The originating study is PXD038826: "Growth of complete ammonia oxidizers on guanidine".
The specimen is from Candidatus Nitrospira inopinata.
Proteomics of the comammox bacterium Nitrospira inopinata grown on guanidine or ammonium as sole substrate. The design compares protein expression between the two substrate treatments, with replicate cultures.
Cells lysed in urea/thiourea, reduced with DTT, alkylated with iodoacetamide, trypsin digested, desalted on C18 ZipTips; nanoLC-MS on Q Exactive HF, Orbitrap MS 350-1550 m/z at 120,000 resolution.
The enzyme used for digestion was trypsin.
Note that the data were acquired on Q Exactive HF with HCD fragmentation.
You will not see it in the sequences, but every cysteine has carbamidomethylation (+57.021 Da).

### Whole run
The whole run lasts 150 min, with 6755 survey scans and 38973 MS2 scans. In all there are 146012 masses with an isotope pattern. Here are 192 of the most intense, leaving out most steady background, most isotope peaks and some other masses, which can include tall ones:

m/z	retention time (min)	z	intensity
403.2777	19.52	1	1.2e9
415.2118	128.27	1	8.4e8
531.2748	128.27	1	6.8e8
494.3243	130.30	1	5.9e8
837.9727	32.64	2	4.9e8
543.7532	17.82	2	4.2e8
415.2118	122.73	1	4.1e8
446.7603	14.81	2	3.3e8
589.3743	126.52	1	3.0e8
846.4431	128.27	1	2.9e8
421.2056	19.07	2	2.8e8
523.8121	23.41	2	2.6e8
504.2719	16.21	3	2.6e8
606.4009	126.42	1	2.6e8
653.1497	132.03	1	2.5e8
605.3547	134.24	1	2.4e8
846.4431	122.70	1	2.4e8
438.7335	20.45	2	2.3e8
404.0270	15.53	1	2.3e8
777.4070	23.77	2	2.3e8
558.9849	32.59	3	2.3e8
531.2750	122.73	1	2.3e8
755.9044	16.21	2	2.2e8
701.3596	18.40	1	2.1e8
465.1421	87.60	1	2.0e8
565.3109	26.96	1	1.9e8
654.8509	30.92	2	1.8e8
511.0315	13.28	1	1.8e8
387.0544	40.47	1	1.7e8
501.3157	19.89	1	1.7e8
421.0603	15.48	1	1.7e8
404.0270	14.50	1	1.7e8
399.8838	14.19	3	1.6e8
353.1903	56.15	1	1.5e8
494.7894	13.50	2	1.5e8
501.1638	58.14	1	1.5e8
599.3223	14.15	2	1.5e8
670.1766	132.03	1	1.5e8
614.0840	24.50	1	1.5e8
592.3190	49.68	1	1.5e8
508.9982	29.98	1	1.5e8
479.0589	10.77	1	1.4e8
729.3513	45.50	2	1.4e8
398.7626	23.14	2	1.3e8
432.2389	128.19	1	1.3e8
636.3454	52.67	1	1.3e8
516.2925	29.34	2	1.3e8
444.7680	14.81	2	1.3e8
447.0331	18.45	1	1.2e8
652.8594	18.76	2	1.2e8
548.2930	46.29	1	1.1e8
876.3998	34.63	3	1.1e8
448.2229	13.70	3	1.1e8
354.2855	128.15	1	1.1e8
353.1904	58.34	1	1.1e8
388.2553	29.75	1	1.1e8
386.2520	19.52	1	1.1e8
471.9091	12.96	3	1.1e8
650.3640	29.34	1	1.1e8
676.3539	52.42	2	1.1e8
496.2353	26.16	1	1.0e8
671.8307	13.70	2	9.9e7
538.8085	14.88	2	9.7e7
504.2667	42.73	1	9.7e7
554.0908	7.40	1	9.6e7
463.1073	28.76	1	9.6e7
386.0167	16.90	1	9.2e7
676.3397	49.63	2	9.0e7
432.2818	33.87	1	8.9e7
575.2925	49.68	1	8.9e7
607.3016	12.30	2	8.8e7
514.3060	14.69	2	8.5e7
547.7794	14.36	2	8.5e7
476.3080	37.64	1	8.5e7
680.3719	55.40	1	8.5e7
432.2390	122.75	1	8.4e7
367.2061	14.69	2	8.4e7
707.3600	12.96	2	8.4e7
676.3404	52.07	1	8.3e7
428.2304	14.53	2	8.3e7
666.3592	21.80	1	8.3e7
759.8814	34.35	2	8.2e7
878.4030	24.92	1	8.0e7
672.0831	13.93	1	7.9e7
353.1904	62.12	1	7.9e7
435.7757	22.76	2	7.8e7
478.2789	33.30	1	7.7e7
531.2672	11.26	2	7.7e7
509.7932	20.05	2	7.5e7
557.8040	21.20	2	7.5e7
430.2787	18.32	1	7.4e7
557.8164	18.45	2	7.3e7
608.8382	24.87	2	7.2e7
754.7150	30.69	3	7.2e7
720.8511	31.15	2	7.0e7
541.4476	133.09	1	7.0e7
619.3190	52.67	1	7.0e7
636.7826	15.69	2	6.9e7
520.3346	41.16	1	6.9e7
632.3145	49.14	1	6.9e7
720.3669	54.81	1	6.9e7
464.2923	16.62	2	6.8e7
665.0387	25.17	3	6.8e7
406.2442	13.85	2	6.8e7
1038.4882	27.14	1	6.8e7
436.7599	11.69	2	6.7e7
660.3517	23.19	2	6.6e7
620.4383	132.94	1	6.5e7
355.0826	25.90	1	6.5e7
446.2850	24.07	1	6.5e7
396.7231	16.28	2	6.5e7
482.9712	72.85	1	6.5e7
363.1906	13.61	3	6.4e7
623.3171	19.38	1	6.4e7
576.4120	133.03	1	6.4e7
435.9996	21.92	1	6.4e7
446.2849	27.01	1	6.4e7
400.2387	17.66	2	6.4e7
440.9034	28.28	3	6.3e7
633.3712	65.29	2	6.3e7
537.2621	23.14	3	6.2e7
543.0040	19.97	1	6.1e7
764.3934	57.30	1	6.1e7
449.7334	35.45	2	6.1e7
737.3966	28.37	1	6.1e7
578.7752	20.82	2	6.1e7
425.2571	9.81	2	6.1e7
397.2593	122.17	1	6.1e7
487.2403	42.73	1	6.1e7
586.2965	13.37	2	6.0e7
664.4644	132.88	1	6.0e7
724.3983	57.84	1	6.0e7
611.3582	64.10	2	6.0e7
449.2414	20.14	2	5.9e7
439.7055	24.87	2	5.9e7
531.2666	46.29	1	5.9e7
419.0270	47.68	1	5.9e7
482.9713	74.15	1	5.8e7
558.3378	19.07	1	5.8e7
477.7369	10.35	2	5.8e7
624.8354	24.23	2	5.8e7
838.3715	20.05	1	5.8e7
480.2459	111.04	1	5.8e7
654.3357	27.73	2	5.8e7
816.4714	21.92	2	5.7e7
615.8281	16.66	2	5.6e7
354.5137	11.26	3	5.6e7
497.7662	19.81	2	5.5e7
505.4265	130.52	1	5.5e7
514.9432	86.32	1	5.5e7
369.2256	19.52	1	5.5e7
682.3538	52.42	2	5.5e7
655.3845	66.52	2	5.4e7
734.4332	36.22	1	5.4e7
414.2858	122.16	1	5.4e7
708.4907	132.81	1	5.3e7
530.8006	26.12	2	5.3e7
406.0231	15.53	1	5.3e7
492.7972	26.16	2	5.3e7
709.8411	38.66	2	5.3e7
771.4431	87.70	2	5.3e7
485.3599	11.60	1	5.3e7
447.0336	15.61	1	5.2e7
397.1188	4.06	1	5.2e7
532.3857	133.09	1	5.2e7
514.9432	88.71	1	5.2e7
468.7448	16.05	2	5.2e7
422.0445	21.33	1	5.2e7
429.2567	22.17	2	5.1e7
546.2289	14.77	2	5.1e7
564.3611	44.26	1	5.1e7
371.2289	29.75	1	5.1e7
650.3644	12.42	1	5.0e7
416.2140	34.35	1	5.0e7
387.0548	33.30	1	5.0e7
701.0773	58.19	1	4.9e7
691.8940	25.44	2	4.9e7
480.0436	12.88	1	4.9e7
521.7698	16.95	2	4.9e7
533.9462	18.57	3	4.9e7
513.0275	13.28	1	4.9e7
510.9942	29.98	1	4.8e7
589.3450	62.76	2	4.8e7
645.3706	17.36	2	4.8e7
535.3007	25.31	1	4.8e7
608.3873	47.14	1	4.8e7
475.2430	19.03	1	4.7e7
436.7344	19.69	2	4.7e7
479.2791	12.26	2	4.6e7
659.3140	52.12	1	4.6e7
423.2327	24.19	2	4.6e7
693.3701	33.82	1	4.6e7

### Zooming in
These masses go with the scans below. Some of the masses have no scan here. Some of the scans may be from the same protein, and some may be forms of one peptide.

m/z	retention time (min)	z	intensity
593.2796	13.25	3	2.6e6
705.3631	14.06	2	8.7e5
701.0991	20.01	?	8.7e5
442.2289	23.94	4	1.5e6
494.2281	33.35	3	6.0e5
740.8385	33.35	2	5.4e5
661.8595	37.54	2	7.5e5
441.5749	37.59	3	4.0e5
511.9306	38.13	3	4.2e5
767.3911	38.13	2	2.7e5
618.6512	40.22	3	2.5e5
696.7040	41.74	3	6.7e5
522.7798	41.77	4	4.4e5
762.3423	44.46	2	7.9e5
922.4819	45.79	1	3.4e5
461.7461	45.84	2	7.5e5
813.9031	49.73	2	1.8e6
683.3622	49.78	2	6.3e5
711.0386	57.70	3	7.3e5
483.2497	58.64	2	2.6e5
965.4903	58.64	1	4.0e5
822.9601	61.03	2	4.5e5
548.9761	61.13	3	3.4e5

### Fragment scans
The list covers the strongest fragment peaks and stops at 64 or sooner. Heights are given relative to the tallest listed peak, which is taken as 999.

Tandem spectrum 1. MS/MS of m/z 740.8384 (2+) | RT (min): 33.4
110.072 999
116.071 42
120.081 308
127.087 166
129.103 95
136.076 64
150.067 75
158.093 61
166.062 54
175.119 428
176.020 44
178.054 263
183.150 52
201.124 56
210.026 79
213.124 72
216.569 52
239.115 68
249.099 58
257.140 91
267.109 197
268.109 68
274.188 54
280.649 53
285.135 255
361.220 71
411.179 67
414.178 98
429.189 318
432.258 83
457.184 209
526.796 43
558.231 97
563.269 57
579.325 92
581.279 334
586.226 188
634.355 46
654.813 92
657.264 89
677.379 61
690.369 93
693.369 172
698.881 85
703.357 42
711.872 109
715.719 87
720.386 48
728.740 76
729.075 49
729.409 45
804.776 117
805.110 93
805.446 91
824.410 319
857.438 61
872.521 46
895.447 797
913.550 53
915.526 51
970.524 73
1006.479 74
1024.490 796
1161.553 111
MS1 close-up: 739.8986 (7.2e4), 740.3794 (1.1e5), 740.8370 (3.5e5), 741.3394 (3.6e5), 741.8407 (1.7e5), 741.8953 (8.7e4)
Potential peptides:
1) GDFHEAMNFASVR (very high, 99%)
Source protein: Putative Pyruvate dehydrogenase E1 component, subunit alpha (NITINOP_0949, A0A0S4KU64, Candidatus Nitrospira)
Ions assigned:
110.07 immonium H
120.08 immonium F
158.09 y1-NH3
175.12 y1
239.12 internal HE-CO
249.10 internal HE-H2O
257.14 internal FH-CO
267.11 internal HE
274.19 y2
285.14 internal FH
361.22 y3
414.18 internal FHE
429.19 a4
432.26 y4
457.18 b4
558.23 a5
579.33 y5
581.28 y10^2+
586.23 b5
654.81 y11^2+
657.26 b6
693.37 y6
824.41 y7
895.45 y8
1006.48 y9-H2O
1024.49 y9
1161.55 y10

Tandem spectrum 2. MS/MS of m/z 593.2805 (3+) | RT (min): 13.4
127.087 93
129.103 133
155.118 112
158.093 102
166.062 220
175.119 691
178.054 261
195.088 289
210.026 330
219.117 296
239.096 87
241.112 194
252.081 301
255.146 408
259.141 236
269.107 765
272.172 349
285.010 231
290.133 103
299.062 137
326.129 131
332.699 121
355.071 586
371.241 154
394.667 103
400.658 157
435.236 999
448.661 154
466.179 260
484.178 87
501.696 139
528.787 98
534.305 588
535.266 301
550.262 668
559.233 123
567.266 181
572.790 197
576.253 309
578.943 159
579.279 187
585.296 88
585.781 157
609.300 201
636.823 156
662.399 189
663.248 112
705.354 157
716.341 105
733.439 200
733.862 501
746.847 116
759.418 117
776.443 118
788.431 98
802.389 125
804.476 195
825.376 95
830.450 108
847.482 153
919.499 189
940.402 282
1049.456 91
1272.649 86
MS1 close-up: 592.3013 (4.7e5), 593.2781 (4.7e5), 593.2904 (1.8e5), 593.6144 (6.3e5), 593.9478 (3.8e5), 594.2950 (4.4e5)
Potential peptides: unknown

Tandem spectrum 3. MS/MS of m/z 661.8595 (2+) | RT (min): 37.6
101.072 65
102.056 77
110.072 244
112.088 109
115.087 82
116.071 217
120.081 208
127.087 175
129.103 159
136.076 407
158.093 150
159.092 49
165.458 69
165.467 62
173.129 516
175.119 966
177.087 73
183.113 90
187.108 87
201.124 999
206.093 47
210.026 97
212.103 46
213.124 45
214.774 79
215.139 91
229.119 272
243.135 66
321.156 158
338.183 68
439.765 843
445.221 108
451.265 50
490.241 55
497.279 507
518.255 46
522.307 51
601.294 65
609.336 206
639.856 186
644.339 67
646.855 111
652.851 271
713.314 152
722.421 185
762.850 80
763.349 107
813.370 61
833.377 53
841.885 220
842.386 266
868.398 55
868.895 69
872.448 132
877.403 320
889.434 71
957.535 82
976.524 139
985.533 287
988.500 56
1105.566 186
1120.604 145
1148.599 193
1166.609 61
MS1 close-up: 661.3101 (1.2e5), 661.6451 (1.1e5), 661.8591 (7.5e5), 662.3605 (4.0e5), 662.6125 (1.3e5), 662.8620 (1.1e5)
Potential peptides:
1) SLEDRISALYR (very high, 99%)
Source protein: Putative Pyruvate dehydrogenase E1 component, subunit alpha (NITINOP_0949, A0A0S4KU64, Candidatus Nitrospira)
Ions assigned:
102.06 immonium E
112.09 immonium R-NH3
136.08 immonium Y
158.09 y1-NH3
173.13 a2
175.12 y1
183.11 b2-H2O
201.12 b2
215.14 internal LE-CO
243.14 internal LE
321.16 y2-NH3
338.18 y2
439.77 y7^2+
451.27 y3
497.28 y8^2+
522.31 y4
601.29 b5
609.34 y5
652.85 p-H2O^2+
722.42 y6
872.45 b8
957.54 a9
976.52 y8-NH3
985.53 b9
1105.57 y9-NH3
1120.60 a10
1148.60 b10

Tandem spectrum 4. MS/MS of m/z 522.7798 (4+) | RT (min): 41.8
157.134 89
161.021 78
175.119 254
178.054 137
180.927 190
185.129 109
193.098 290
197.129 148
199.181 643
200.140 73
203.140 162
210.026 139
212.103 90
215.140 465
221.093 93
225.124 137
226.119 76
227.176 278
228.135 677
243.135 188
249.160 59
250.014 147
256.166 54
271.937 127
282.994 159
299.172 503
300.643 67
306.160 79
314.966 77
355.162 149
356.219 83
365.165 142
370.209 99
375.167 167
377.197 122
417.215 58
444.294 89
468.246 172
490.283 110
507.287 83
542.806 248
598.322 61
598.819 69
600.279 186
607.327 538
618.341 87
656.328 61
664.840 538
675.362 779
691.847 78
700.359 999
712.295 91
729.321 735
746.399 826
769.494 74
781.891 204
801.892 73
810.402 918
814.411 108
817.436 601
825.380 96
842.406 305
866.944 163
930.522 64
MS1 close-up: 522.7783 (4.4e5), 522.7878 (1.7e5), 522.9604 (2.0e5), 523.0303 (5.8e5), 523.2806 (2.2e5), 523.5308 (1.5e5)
Potential peptides:
1) LLELGYADEAHFREVGLR (very high, 99%)
Source protein: Putative Pyruvate dehydrogenase E1 component, subunit alpha (NITINOP_0949, A0A0S4KU64, Candidatus Nitrospira)
Ions assigned:
175.12 y1
199.18 a2
227.18 b2
356.22 b3
444.29 y4
507.29 y8^2+
542.81 y9^2+
598.32 y10-H2O^2+
598.82 y10-NH3^2+
607.33 y10^2+
656.33 y11-NH3^2+
664.84 y11^2+
691.85 y12-NH3^2+
700.36 y12^2+
781.89 y13^2+
801.89 y14-NH3^2+
810.40 y14^2+
866.94 y15^2+

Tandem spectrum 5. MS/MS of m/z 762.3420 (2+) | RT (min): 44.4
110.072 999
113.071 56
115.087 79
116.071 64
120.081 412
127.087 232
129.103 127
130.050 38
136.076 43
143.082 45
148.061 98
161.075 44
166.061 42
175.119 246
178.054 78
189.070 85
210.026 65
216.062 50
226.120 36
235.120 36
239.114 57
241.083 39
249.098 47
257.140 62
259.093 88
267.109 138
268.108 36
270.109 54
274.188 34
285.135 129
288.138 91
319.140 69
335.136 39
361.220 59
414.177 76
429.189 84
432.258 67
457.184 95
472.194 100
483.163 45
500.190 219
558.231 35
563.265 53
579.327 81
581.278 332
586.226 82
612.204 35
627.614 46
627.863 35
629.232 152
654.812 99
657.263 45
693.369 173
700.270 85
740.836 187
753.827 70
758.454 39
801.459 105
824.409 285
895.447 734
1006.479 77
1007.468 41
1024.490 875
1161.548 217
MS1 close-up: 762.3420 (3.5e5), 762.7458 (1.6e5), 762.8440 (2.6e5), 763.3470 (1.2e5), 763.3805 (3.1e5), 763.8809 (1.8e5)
Compared with scan 1, the neutral mass is about 43.01 Da heavier. The peaks in common include that scan's y5, y6, y7, y8, y9, y10, y10^2+ and y11^2+. Shifted by that mass: scan 1's b4 to 500.19, b5 to 629.23, b6 to 700.27.
Potential peptides:
1) [+43.0058]-GDFHEAMNFASVR (high, 85%)
Source protein: Putative Pyruvate dehydrogenase E1 component, subunit alpha (NITINOP_0949, A0A0S4KU64, Candidatus Nitrospira)
Ions assigned:
110.07 immonium H
120.08 immonium F
175.12 y1
216.06 b2
239.11 internal HE-CO
249.10 internal HE-H2O
257.14 internal FH-CO
267.11 internal HE
274.19 y2
285.14 internal FH
335.14 a3
361.22 y3
414.18 internal FHE
432.26 y4
472.19 a4
500.19 b4
579.33 y5
581.28 y10^2+
629.23 b5
654.81 y11^2+
693.37 y6
700.27 b6
753.83 p-NH3^2+
824.41 y7
895.45 y8
1006.48 y9-H2O
1007.47 y9-NH3
1024.49 y9
1161.55 y10

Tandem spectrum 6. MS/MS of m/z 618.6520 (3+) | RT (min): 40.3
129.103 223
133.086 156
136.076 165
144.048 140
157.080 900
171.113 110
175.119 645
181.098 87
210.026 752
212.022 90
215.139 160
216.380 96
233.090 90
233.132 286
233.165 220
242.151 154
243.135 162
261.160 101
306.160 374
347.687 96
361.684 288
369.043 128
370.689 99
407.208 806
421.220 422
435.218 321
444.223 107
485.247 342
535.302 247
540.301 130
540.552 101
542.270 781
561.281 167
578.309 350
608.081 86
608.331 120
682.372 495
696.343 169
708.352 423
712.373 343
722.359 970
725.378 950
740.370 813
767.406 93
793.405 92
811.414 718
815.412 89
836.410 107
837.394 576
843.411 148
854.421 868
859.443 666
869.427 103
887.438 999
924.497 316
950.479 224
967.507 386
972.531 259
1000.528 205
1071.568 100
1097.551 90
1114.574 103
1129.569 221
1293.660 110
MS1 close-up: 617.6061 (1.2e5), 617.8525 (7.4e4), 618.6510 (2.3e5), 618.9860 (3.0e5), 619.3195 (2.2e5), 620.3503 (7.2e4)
Potential peptides:
1) ARAGEGPTFLEFK[+43.0058]TMR (high, 90%)
Source protein: Putative Pyruvate dehydrogenase E1 component, subunit alpha (NITINOP_0949, A0A0S4KU64, Candidatus Nitrospira)
Ions assigned:
175.12 y1
215.14 internal LE-CO
233.17 internal FL-CO
243.14 internal LE
261.16 internal FL
306.16 y2
361.68 b8-H2O^2+
370.69 b8^2+
407.21 y3
435.22 b9-H2O^2+
444.22 b9^2+
485.25 b5
542.27 b6
561.28 y4-NH3
578.31 y4
708.35 y5-NH3
712.37 a8
722.36 b8-H2O
725.38 y5
740.37 b8
836.41 y6-H2O
837.39 y6-NH3
854.42 y6
859.44 a9
869.43 b9-H2O
887.44 b9
950.48 y7-NH3
967.51 y7
972.53 a10
1000.53 b10
1097.55 y8-NH3
1114.57 y8
1129.57 b11

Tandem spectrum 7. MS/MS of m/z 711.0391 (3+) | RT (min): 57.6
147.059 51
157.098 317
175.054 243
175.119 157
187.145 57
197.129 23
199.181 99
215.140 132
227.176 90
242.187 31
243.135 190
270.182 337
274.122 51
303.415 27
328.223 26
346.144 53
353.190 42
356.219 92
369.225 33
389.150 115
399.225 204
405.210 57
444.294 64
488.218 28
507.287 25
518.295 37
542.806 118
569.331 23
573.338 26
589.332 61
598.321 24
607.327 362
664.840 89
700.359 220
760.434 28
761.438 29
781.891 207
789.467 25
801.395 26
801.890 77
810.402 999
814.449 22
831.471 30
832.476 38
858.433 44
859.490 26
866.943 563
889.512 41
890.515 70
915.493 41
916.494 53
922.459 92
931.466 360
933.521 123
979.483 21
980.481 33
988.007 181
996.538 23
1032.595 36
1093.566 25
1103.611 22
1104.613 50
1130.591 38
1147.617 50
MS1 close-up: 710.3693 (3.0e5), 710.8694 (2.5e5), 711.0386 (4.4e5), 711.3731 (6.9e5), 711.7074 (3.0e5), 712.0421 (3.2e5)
Against scan 4, this peptide measures about 43.01 Da heavier. Recurring here: that scan's y8^2+, y9^2+, y10^2+, y11^2+, y12^2+, y13^2+, y14^2+ and y15^2+. Moved by the same mass: scan 4's b2 to 270.18, b3 to 399.23.
Potential peptides:
1) [+43.0058]-LLELGYADEAHFREVGLR (high, 90%)
Source protein: Putative Pyruvate dehydrogenase E1 component, subunit alpha (NITINOP_0949, A0A0S4KU64, Candidatus Nitrospira)
Ions assigned:
157.10 b1
175.12 y1
215.14 internal LE-CO
242.19 a2
243.14 internal LE
270.18 b2
356.22 y6-H2O^2+
399.23 b3
444.29 y4
507.29 y8^2+
542.81 y9^2+
569.33 b5
573.34 y5
598.32 y10-H2O^2+
607.33 y10^2+
664.84 y11^2+
700.36 y12^2+
781.89 y13^2+
801.40 y14-H2O^2+
801.89 y14-NH3^2+
810.40 y14^2+
858.43 y15-NH3^2+
866.94 y15^2+
922.46 b16^2+
931.47 y16^2+
988.01 y17^2+
996.54 y8-NH3

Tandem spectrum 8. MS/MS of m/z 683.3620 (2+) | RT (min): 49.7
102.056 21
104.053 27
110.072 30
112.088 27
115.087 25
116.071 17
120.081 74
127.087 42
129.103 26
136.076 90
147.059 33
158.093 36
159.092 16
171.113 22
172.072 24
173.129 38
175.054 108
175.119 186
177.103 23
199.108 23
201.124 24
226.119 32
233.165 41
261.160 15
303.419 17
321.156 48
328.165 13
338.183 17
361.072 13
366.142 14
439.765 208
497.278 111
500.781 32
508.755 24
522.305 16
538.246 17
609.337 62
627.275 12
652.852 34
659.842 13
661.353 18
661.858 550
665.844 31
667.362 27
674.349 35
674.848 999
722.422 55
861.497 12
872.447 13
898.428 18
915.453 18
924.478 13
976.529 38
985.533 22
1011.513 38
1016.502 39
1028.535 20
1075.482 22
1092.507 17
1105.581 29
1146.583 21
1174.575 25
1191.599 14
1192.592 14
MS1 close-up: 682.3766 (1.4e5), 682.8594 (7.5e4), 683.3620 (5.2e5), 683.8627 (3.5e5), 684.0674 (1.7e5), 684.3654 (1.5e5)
Relative to scan 3, the neutral mass is about 43.00 Da heavier. Shared peaks include that scan's y1, y2, y4, y5, y6, y7^2+ and y8^2+. Moved by the same mass: scan 3's b8 to 915.45, b9 to 1028.54, b10 to 1191.60.
Potential peptides:
1) [+43.0058]-SLEDRISALYR (high, 90%)
Source protein: Putative Pyruvate dehydrogenase E1 component, subunit alpha (NITINOP_0949, A0A0S4KU64, Candidatus Nitrospira)
Ions assigned:
102.06 immonium E
112.09 immonium R-NH3
136.08 immonium Y
158.09 y1-NH3
173.13 internal IS-CO
175.12 y1
201.12 internal IS
226.12 b2-H2O
321.16 y2-NH3
338.18 y2
439.77 y7^2+
497.28 y8^2+
522.31 y4
609.34 y5
627.28 b5-NH3
674.35 p-H2O^2+
674.85 p-NH3^2+
722.42 y6
861.50 y7-NH3
898.43 b8-NH3
915.45 b8
976.53 y8-NH3
1011.51 b9-NH3
1028.54 b9
1174.58 b10-NH3
1191.60 b10

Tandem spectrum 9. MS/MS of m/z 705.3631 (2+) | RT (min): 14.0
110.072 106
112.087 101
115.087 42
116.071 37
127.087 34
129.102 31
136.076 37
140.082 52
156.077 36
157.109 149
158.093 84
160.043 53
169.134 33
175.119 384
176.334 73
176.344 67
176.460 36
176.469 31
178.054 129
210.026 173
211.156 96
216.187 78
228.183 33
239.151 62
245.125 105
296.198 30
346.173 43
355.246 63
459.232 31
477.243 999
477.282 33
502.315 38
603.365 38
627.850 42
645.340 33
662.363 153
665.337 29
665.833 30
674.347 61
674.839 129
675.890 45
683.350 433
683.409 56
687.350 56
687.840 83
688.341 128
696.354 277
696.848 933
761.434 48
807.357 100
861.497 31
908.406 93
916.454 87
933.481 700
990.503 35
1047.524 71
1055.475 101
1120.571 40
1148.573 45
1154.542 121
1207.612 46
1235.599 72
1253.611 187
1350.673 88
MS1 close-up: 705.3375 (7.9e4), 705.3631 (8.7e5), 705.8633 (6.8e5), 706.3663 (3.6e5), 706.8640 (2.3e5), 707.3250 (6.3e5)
Potential peptides:
1) RVVFTGTGDGGTSR (very high, 99%)
Source protein: Putative Pyruvate dehydrogenase E1 component, subunit alpha (NITINOP_0949, A0A0S4KU64, Candidatus Nitrospira)
Ions assigned:
112.09 immonium R-NH3
157.11 y1-H2O
158.09 y1-NH3
175.12 y1
228.18 a2
239.15 b2-NH3
245.13 y2-NH3
346.17 y3-NH3
355.25 b3
459.23 y5-H2O
477.24 y5
502.32 b4
603.37 b5
696.35 p-H2O^2+
696.85 p-NH3^2+
761.43 b7
807.36 y9
908.41 y10
916.45 b9-NH3
933.48 b9
990.50 b10
1047.52 b11
1055.48 y11
1120.57 a12
1148.57 b12
1154.54 y12
1207.61 a13
1235.60 b13
1253.61 y13

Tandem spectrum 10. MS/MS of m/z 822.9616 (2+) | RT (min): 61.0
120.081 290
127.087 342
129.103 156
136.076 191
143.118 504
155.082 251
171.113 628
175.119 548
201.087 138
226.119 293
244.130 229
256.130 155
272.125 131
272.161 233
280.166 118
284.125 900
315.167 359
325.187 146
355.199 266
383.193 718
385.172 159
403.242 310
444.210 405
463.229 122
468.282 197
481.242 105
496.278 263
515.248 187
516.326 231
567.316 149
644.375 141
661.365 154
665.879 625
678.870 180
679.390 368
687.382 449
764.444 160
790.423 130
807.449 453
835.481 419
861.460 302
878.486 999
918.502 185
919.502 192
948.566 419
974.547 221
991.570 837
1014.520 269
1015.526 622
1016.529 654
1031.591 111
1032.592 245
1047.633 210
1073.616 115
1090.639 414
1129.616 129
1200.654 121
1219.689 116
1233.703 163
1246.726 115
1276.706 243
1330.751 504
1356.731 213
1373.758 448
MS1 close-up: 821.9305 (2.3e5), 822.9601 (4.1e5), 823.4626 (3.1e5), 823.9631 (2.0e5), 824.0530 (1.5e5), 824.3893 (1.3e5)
Potential peptides:
1) GITPGEVLAQYLGK[+43.0058]R (high, 85%)
Source protein: Putative Pyruvate dehydrogenase E1 component, subunit alpha (NITINOP_0949, A0A0S4KU64, Candidatus Nitrospira)
Ions assigned:
127.09 internal PG-CO
136.08 immonium Y
143.12 a2
155.08 internal PG
171.11 b2
175.12 y1
256.13 internal TPG
272.16 b3
284.13 internal PGE
383.19 internal PGEV
385.17 internal TPGE
403.24 y3
496.28 internal PGEVL
516.33 y4
567.32 internal PGEVLA
678.87 y12-NH3^2+
679.39 y5
687.38 y12^2+
790.42 y6-NH3
807.45 y6
861.46 y7-NH3
878.49 y7
974.55 y8-NH3
991.57 y8
1073.62 y9-NH3
1090.64 y9
1219.69 y10
1276.71 y11
1356.73 y12-NH3
1373.76 y12

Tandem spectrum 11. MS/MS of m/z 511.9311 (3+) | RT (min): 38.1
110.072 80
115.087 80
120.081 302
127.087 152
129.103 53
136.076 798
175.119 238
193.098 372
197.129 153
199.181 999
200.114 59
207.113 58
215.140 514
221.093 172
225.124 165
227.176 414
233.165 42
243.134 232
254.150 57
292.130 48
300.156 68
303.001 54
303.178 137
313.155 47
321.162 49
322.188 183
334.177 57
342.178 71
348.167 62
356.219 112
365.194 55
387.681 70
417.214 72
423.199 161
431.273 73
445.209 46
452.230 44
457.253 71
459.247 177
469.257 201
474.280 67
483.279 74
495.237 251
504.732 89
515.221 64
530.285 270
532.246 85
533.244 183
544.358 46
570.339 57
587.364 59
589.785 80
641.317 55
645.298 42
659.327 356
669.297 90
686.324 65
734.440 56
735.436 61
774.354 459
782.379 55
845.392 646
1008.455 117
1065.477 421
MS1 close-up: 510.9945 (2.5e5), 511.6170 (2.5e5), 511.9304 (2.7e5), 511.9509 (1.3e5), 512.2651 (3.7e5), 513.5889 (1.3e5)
Compared with scan 4, this peptide measures about 554.32 Da lighter. The peaks in common include that scan's b2, b3 and y1. Moved by the same mass, divided by the ion's charge: that scan's y11^2+ to 387.68 (y6^2+ here), y12^2+ to 423.20 (y7^2+ here), y13^2+ to 504.73 (y8^2+ here), y14^2+ to 533.24 (y9^2+ here), y15^2+ to 589.79 (y10^2+ here).
Potential peptides:
1) LLELGYADEAHFR (very high, 99%)
Source protein: Putative Pyruvate dehydrogenase E1 component, subunit alpha (NITINOP_0949, A0A0S4KU64, Candidatus Nitrospira)
Ions assigned:
110.07 immonium H
120.08 immonium F
136.08 immonium Y
175.12 y1
193.10 internal GY-CO
199.18 a2
215.14 internal LE-CO
221.09 internal GY
225.12 internal LE-H2O
227.18 b2
243.13 internal LE
292.13 internal GYA
300.16 internal ELG
321.16 y5-H2O^2+
322.19 y2
334.18 internal LGY
356.22 b3
387.68 y6^2+
423.20 y7^2+
459.25 y3
504.73 y8^2+
530.29 y4
533.24 y9^2+
589.79 y10^2+
641.32 y5-H2O
645.30 y11-H2O^2+
659.33 y5
774.35 y6
845.39 y7
1008.46 y8
1065.48 y9

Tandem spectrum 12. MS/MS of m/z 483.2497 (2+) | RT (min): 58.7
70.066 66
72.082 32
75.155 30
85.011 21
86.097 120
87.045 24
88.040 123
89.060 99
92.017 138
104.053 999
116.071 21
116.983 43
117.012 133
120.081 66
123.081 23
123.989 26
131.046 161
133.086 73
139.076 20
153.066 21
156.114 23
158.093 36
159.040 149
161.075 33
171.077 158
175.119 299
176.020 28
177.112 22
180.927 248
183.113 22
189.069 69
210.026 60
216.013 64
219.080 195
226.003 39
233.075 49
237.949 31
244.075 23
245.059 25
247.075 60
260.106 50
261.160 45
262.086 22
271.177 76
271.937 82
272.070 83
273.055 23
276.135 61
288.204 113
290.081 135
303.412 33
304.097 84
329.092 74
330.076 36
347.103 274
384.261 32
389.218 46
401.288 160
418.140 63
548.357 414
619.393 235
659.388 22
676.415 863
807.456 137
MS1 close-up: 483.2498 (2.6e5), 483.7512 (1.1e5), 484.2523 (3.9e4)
Potential peptides:
1) [+43.0058]-DMGAFLIR (high, 85%)
Source protein: Putative Pyruvate dehydrogenase E1 component, subunit alpha (NITINOP_0949, A0A0S4KU64, Candidatus Nitrospira)
Ions assigned:
86.10 immonium L/I
88.04 immonium D
104.05 immonium M
120.08 immonium F
131.05 a1
158.09 y1-NH3
159.04 b1
161.08 internal MG-CO
175.12 y1
189.07 internal MG
260.11 internal MGA
261.16 internal FL
262.09 a2
271.18 y2-NH3
272.07 b2-H2O
276.14 internal GAF
288.20 y2
290.08 b2
329.09 b3-H2O
347.10 b3
384.26 y3-NH3
389.22 internal GAFL
401.29 y3
418.14 b4
548.36 y4
619.39 y5
659.39 y6-NH3
676.42 y6
807.46 y7

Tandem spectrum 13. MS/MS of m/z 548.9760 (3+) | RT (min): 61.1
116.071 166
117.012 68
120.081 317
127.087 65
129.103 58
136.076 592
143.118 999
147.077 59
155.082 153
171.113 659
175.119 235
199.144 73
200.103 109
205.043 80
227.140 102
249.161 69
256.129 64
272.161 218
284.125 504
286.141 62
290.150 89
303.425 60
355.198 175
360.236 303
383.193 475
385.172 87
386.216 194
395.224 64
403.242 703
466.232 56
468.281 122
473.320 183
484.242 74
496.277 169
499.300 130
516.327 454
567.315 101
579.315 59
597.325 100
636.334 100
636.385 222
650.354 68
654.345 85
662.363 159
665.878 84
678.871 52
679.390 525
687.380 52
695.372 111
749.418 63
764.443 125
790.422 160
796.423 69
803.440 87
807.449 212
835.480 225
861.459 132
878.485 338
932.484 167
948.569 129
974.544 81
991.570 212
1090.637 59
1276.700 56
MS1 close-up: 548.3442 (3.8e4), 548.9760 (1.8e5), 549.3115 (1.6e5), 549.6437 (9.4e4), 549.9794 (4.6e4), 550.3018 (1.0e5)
Same neutral mass as scan 10, at another charge and at about the same time. The peaks in common include that scan's y4, y5, y6, y7, y8, y9, y11 and y12^2+.
Potential peptides:
1) GITPGEVLAQYLGK[+43.0058]R (high, 90%)
Source protein: Putative Pyruvate dehydrogenase E1 component, subunit alpha (NITINOP_0949, A0A0S4KU64, Candidatus Nitrospira)
Ions assigned:
127.09 internal PG-CO
136.08 immonium Y
143.12 a2
155.08 internal PG
171.11 b2
175.12 y1
200.10 internal AQ
256.13 internal TPG
272.16 b3
284.13 internal PGE
286.14 internal GEV
383.19 internal PGEV
385.17 internal TPGE
386.22 y3-NH3
403.24 y3
496.28 internal PGEVL
499.30 y4-NH3
516.33 y4
567.32 internal PGEVLA
636.33 b7-H2O
654.35 b7
662.36 y5-NH3
678.87 y12-NH3^2+
679.39 y5
687.38 y12^2+
749.42 b8-H2O
790.42 y6-NH3
807.45 y6
861.46 y7-NH3
878.49 y7
974.54 y8-NH3
991.57 y8
1090.64 y9
1276.70 y11

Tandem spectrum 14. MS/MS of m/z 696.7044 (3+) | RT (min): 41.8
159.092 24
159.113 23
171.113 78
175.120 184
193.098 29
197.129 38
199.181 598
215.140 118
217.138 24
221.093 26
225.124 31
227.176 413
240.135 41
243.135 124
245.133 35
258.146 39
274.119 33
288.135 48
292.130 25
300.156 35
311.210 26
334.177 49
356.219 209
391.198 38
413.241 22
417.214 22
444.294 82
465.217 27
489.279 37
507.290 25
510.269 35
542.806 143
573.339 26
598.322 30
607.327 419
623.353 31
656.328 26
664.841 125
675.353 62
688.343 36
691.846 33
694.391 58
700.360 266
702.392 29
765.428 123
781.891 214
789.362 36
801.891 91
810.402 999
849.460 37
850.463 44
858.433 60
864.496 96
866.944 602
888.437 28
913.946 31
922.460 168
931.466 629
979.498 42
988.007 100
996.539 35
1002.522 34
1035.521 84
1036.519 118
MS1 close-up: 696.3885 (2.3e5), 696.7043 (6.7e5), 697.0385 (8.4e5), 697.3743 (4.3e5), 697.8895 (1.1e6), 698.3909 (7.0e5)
Same neutral mass as scan 4, in a different charge state and at about the same time. Recurring here: that scan's y8^2+, y9^2+, y10^2+, y11^2+, y12^2+, y13^2+, y14^2+ and y15^2+.
Potential peptides:
1) LLELGYADEAHFREVGLR (very high, 99%)
Source protein: Putative Pyruvate dehydrogenase E1 component, subunit alpha (NITINOP_0949, A0A0S4KU64, Candidatus Nitrospira)
Ions assigned:
171.11 internal LG
175.12 y1
193.10 internal GY-CO
199.18 a2
215.14 internal LE-CO
221.09 internal GY
225.12 internal LE-H2O
227.18 b2
243.14 internal LE
292.13 internal GYA
300.16 internal ELG
334.18 internal LGY
356.22 b3
413.24 internal LELG
444.29 y4
507.29 y8^2+
542.81 y9^2+
573.34 y5
598.32 y10-H2O^2+
607.33 y10^2+
656.33 y11-NH3^2+
664.84 y11^2+
691.85 y12-NH3^2+
700.36 y12^2+
781.89 y13^2+
801.89 y14-NH3^2+
810.40 y14^2+
858.43 y15-NH3^2+
866.94 y15^2+
922.46 y16-H2O^2+
931.47 y16^2+
979.50 y17-NH3^2+
988.01 y17^2+
996.54 y8-NH3

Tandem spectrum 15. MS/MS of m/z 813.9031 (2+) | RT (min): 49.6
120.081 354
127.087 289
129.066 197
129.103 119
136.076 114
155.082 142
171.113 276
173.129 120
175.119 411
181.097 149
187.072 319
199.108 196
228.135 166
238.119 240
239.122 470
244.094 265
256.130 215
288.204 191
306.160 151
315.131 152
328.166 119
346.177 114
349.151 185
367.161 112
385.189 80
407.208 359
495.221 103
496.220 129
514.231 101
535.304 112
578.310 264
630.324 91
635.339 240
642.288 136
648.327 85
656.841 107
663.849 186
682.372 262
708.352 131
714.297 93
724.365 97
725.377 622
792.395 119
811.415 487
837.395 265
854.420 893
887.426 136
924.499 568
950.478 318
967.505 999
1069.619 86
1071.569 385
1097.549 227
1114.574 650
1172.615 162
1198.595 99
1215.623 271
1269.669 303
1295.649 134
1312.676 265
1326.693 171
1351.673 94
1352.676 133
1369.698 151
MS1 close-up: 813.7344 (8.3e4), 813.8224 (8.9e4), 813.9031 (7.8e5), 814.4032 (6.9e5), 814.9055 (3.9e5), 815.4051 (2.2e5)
Against scan 6, the neutral mass is about 227.14 Da lighter. The peaks in common include that scan's y1, y2, y3, y4, y5, y6, y7 and y8. Moved by the same mass: scan 6's b6 to 315.13 (b4 here).
Potential peptides:
1) AGEGPTFLEFK[+43.0058]TMR (high, 90%)
Source protein: Putative Pyruvate dehydrogenase E1 component, subunit alpha (NITINOP_0949, A0A0S4KU64, Candidatus Nitrospira)
Ions assigned:
120.08 immonium F
127.09 internal GP-CO
129.07 b2
155.08 internal GP
171.11 internal PT-CO
175.12 y1
181.10 internal PT-H2O
187.07 internal GE
199.11 internal PT
238.12 internal GPT-H2O
244.09 internal GEG
256.13 internal GPT
306.16 y2
315.13 b4
328.17 internal PTF-H2O
346.18 internal PTF
407.21 y3
495.22 b6-H2O
578.31 y4
642.29 b7-H2O
648.33 y10-NH3^2+
656.84 y10^2+
708.35 y5-NH3
725.38 y5
837.40 y6-NH3
854.42 y6
950.48 y7-NH3
967.51 y7
1097.55 y8-NH3
1114.57 y8
1198.60 y9-NH3
1215.62 y9
1295.65 y10-NH3
1312.68 y10
1352.68 y11-NH3
1369.70 y11

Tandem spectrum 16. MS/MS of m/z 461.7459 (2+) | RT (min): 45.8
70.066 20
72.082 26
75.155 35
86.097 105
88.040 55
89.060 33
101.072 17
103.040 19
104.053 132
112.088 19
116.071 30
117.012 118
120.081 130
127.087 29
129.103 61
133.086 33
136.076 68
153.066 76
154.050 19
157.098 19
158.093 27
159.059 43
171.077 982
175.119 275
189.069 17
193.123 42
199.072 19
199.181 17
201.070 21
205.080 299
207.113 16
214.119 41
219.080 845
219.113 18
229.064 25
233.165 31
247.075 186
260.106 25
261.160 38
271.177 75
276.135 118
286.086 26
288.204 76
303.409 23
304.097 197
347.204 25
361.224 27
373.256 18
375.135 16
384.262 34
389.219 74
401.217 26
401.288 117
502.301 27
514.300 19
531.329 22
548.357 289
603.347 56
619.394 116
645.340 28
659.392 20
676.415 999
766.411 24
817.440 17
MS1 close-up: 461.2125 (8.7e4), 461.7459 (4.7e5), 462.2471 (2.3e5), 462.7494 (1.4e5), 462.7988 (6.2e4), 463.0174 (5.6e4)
Relative to scan 12, this peptide measures about 43.01 Da lighter. Shared peaks include that scan's y1, y2, y3, y4, y5 and y6. Moved by the same mass: scan 12's b2 to 247.08, b3 to 304.10, b4 to 375.14.
Potential peptides:
1) DMGAFLIR (very high, 99%)
Source protein: Putative Pyruvate dehydrogenase E1 component, subunit alpha (NITINOP_0949, A0A0S4KU64, Candidatus Nitrospira)
Ions assigned:
86.10 immonium L/I
88.04 a1
104.05 immonium M
112.09 immonium R-NH3
120.08 immonium F
158.09 y1-NH3
175.12 y1
189.07 internal MG
219.08 a2
219.11 internal AF
229.06 b2-H2O
233.17 internal FL-CO
247.08 b2
260.11 internal MGA
261.16 internal FL
271.18 y2-NH3
276.14 internal GAF
286.09 b3-H2O
288.20 y2
304.10 b3
375.14 b4
384.26 y3-NH3
389.22 internal GAFL
401.29 y3
531.33 y4-NH3
548.36 y4
619.39 y5
659.39 y6-NH3
676.42 y6

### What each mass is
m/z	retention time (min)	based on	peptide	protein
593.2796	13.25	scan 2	unlabelled	-
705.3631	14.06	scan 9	RVVFTGTGDGGTSR	Putative Pyruvate dehydrogenase E1 component, subunit alpha (A0A0S4KU64)
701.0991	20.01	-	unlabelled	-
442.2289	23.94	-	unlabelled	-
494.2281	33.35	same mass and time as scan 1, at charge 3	GDFHEAMNFASVR	Putative Pyruvate dehydrogenase E1 component, subunit alpha (A0A0S4KU64)
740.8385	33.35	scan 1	GDFHEAMNFASVR	Putative Pyruvate dehydrogenase E1 component, subunit alpha (A0A0S4KU64)
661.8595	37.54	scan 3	SLEDRISALYR	Putative Pyruvate dehydrogenase E1 component, subunit alpha (A0A0S4KU64)
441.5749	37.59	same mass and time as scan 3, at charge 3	SLEDRISALYR	Putative Pyruvate dehydrogenase E1 component, subunit alpha (A0A0S4KU64)
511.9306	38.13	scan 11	LLELGYADEAHFR	Putative Pyruvate dehydrogenase E1 component, subunit alpha (A0A0S4KU64)
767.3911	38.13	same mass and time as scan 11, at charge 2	LLELGYADEAHFR	Putative Pyruvate dehydrogenase E1 component, subunit alpha (A0A0S4KU64)
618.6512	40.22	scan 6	ARAGEGPTFLEFK[+43.0058]TMR	Putative Pyruvate dehydrogenase E1 component, subunit alpha (A0A0S4KU64)
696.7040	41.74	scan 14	LLELGYADEAHFREVGLR	Putative Pyruvate dehydrogenase E1 component, subunit alpha (A0A0S4KU64)
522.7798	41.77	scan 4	LLELGYADEAHFREVGLR	Putative Pyruvate dehydrogenase E1 component, subunit alpha (A0A0S4KU64)
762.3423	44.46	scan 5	[+43.0058]-GDFHEAMNFASVR	Putative Pyruvate dehydrogenase E1 component, subunit alpha (A0A0S4KU64)
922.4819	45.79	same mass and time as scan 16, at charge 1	DMGAFLIR	Putative Pyruvate dehydrogenase E1 component, subunit alpha (A0A0S4KU64)
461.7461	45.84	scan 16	DMGAFLIR	Putative Pyruvate dehydrogenase E1 component, subunit alpha (A0A0S4KU64)
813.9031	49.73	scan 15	AGEGPTFLEFK[+43.0058]TMR	Putative Pyruvate dehydrogenase E1 component, subunit alpha (A0A0S4KU64)
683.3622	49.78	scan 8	[+43.0058]-SLEDRISALYR	Putative Pyruvate dehydrogenase E1 component, subunit alpha (A0A0S4KU64)
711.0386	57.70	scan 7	[+43.0058]-LLELGYADEAHFREVGLR	Putative Pyruvate dehydrogenase E1 component, subunit alpha (A0A0S4KU64)
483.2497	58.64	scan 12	[+43.0058]-DMGAFLIR	Putative Pyruvate dehydrogenase E1 component, subunit alpha (A0A0S4KU64)
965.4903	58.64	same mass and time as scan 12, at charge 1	[+43.0058]-DMGAFLIR	Putative Pyruvate dehydrogenase E1 component, subunit alpha (A0A0S4KU64)
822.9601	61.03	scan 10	GITPGEVLAQYLGK[+43.0058]R	Putative Pyruvate dehydrogenase E1 component, subunit alpha (A0A0S4KU64)
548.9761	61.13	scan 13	GITPGEVLAQYLGK[+43.0058]R	Putative Pyruvate dehydrogenase E1 component, subunit alpha (A0A0S4KU64)

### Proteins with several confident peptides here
- Scans 1, 3, 4, 5, 6, 7, 8, 9, 10, 11, 12, 13, 14, 15 and 16: 9 peptides of Putative Pyruvate dehydrogenase E1 component, subunit alpha (NITINOP_0949, A0A0S4KU64, Candidatus Nitrospira). These scans cover residues 27-37, 74-96, 144-170, 231-246 and 280-297 of its 333 residues.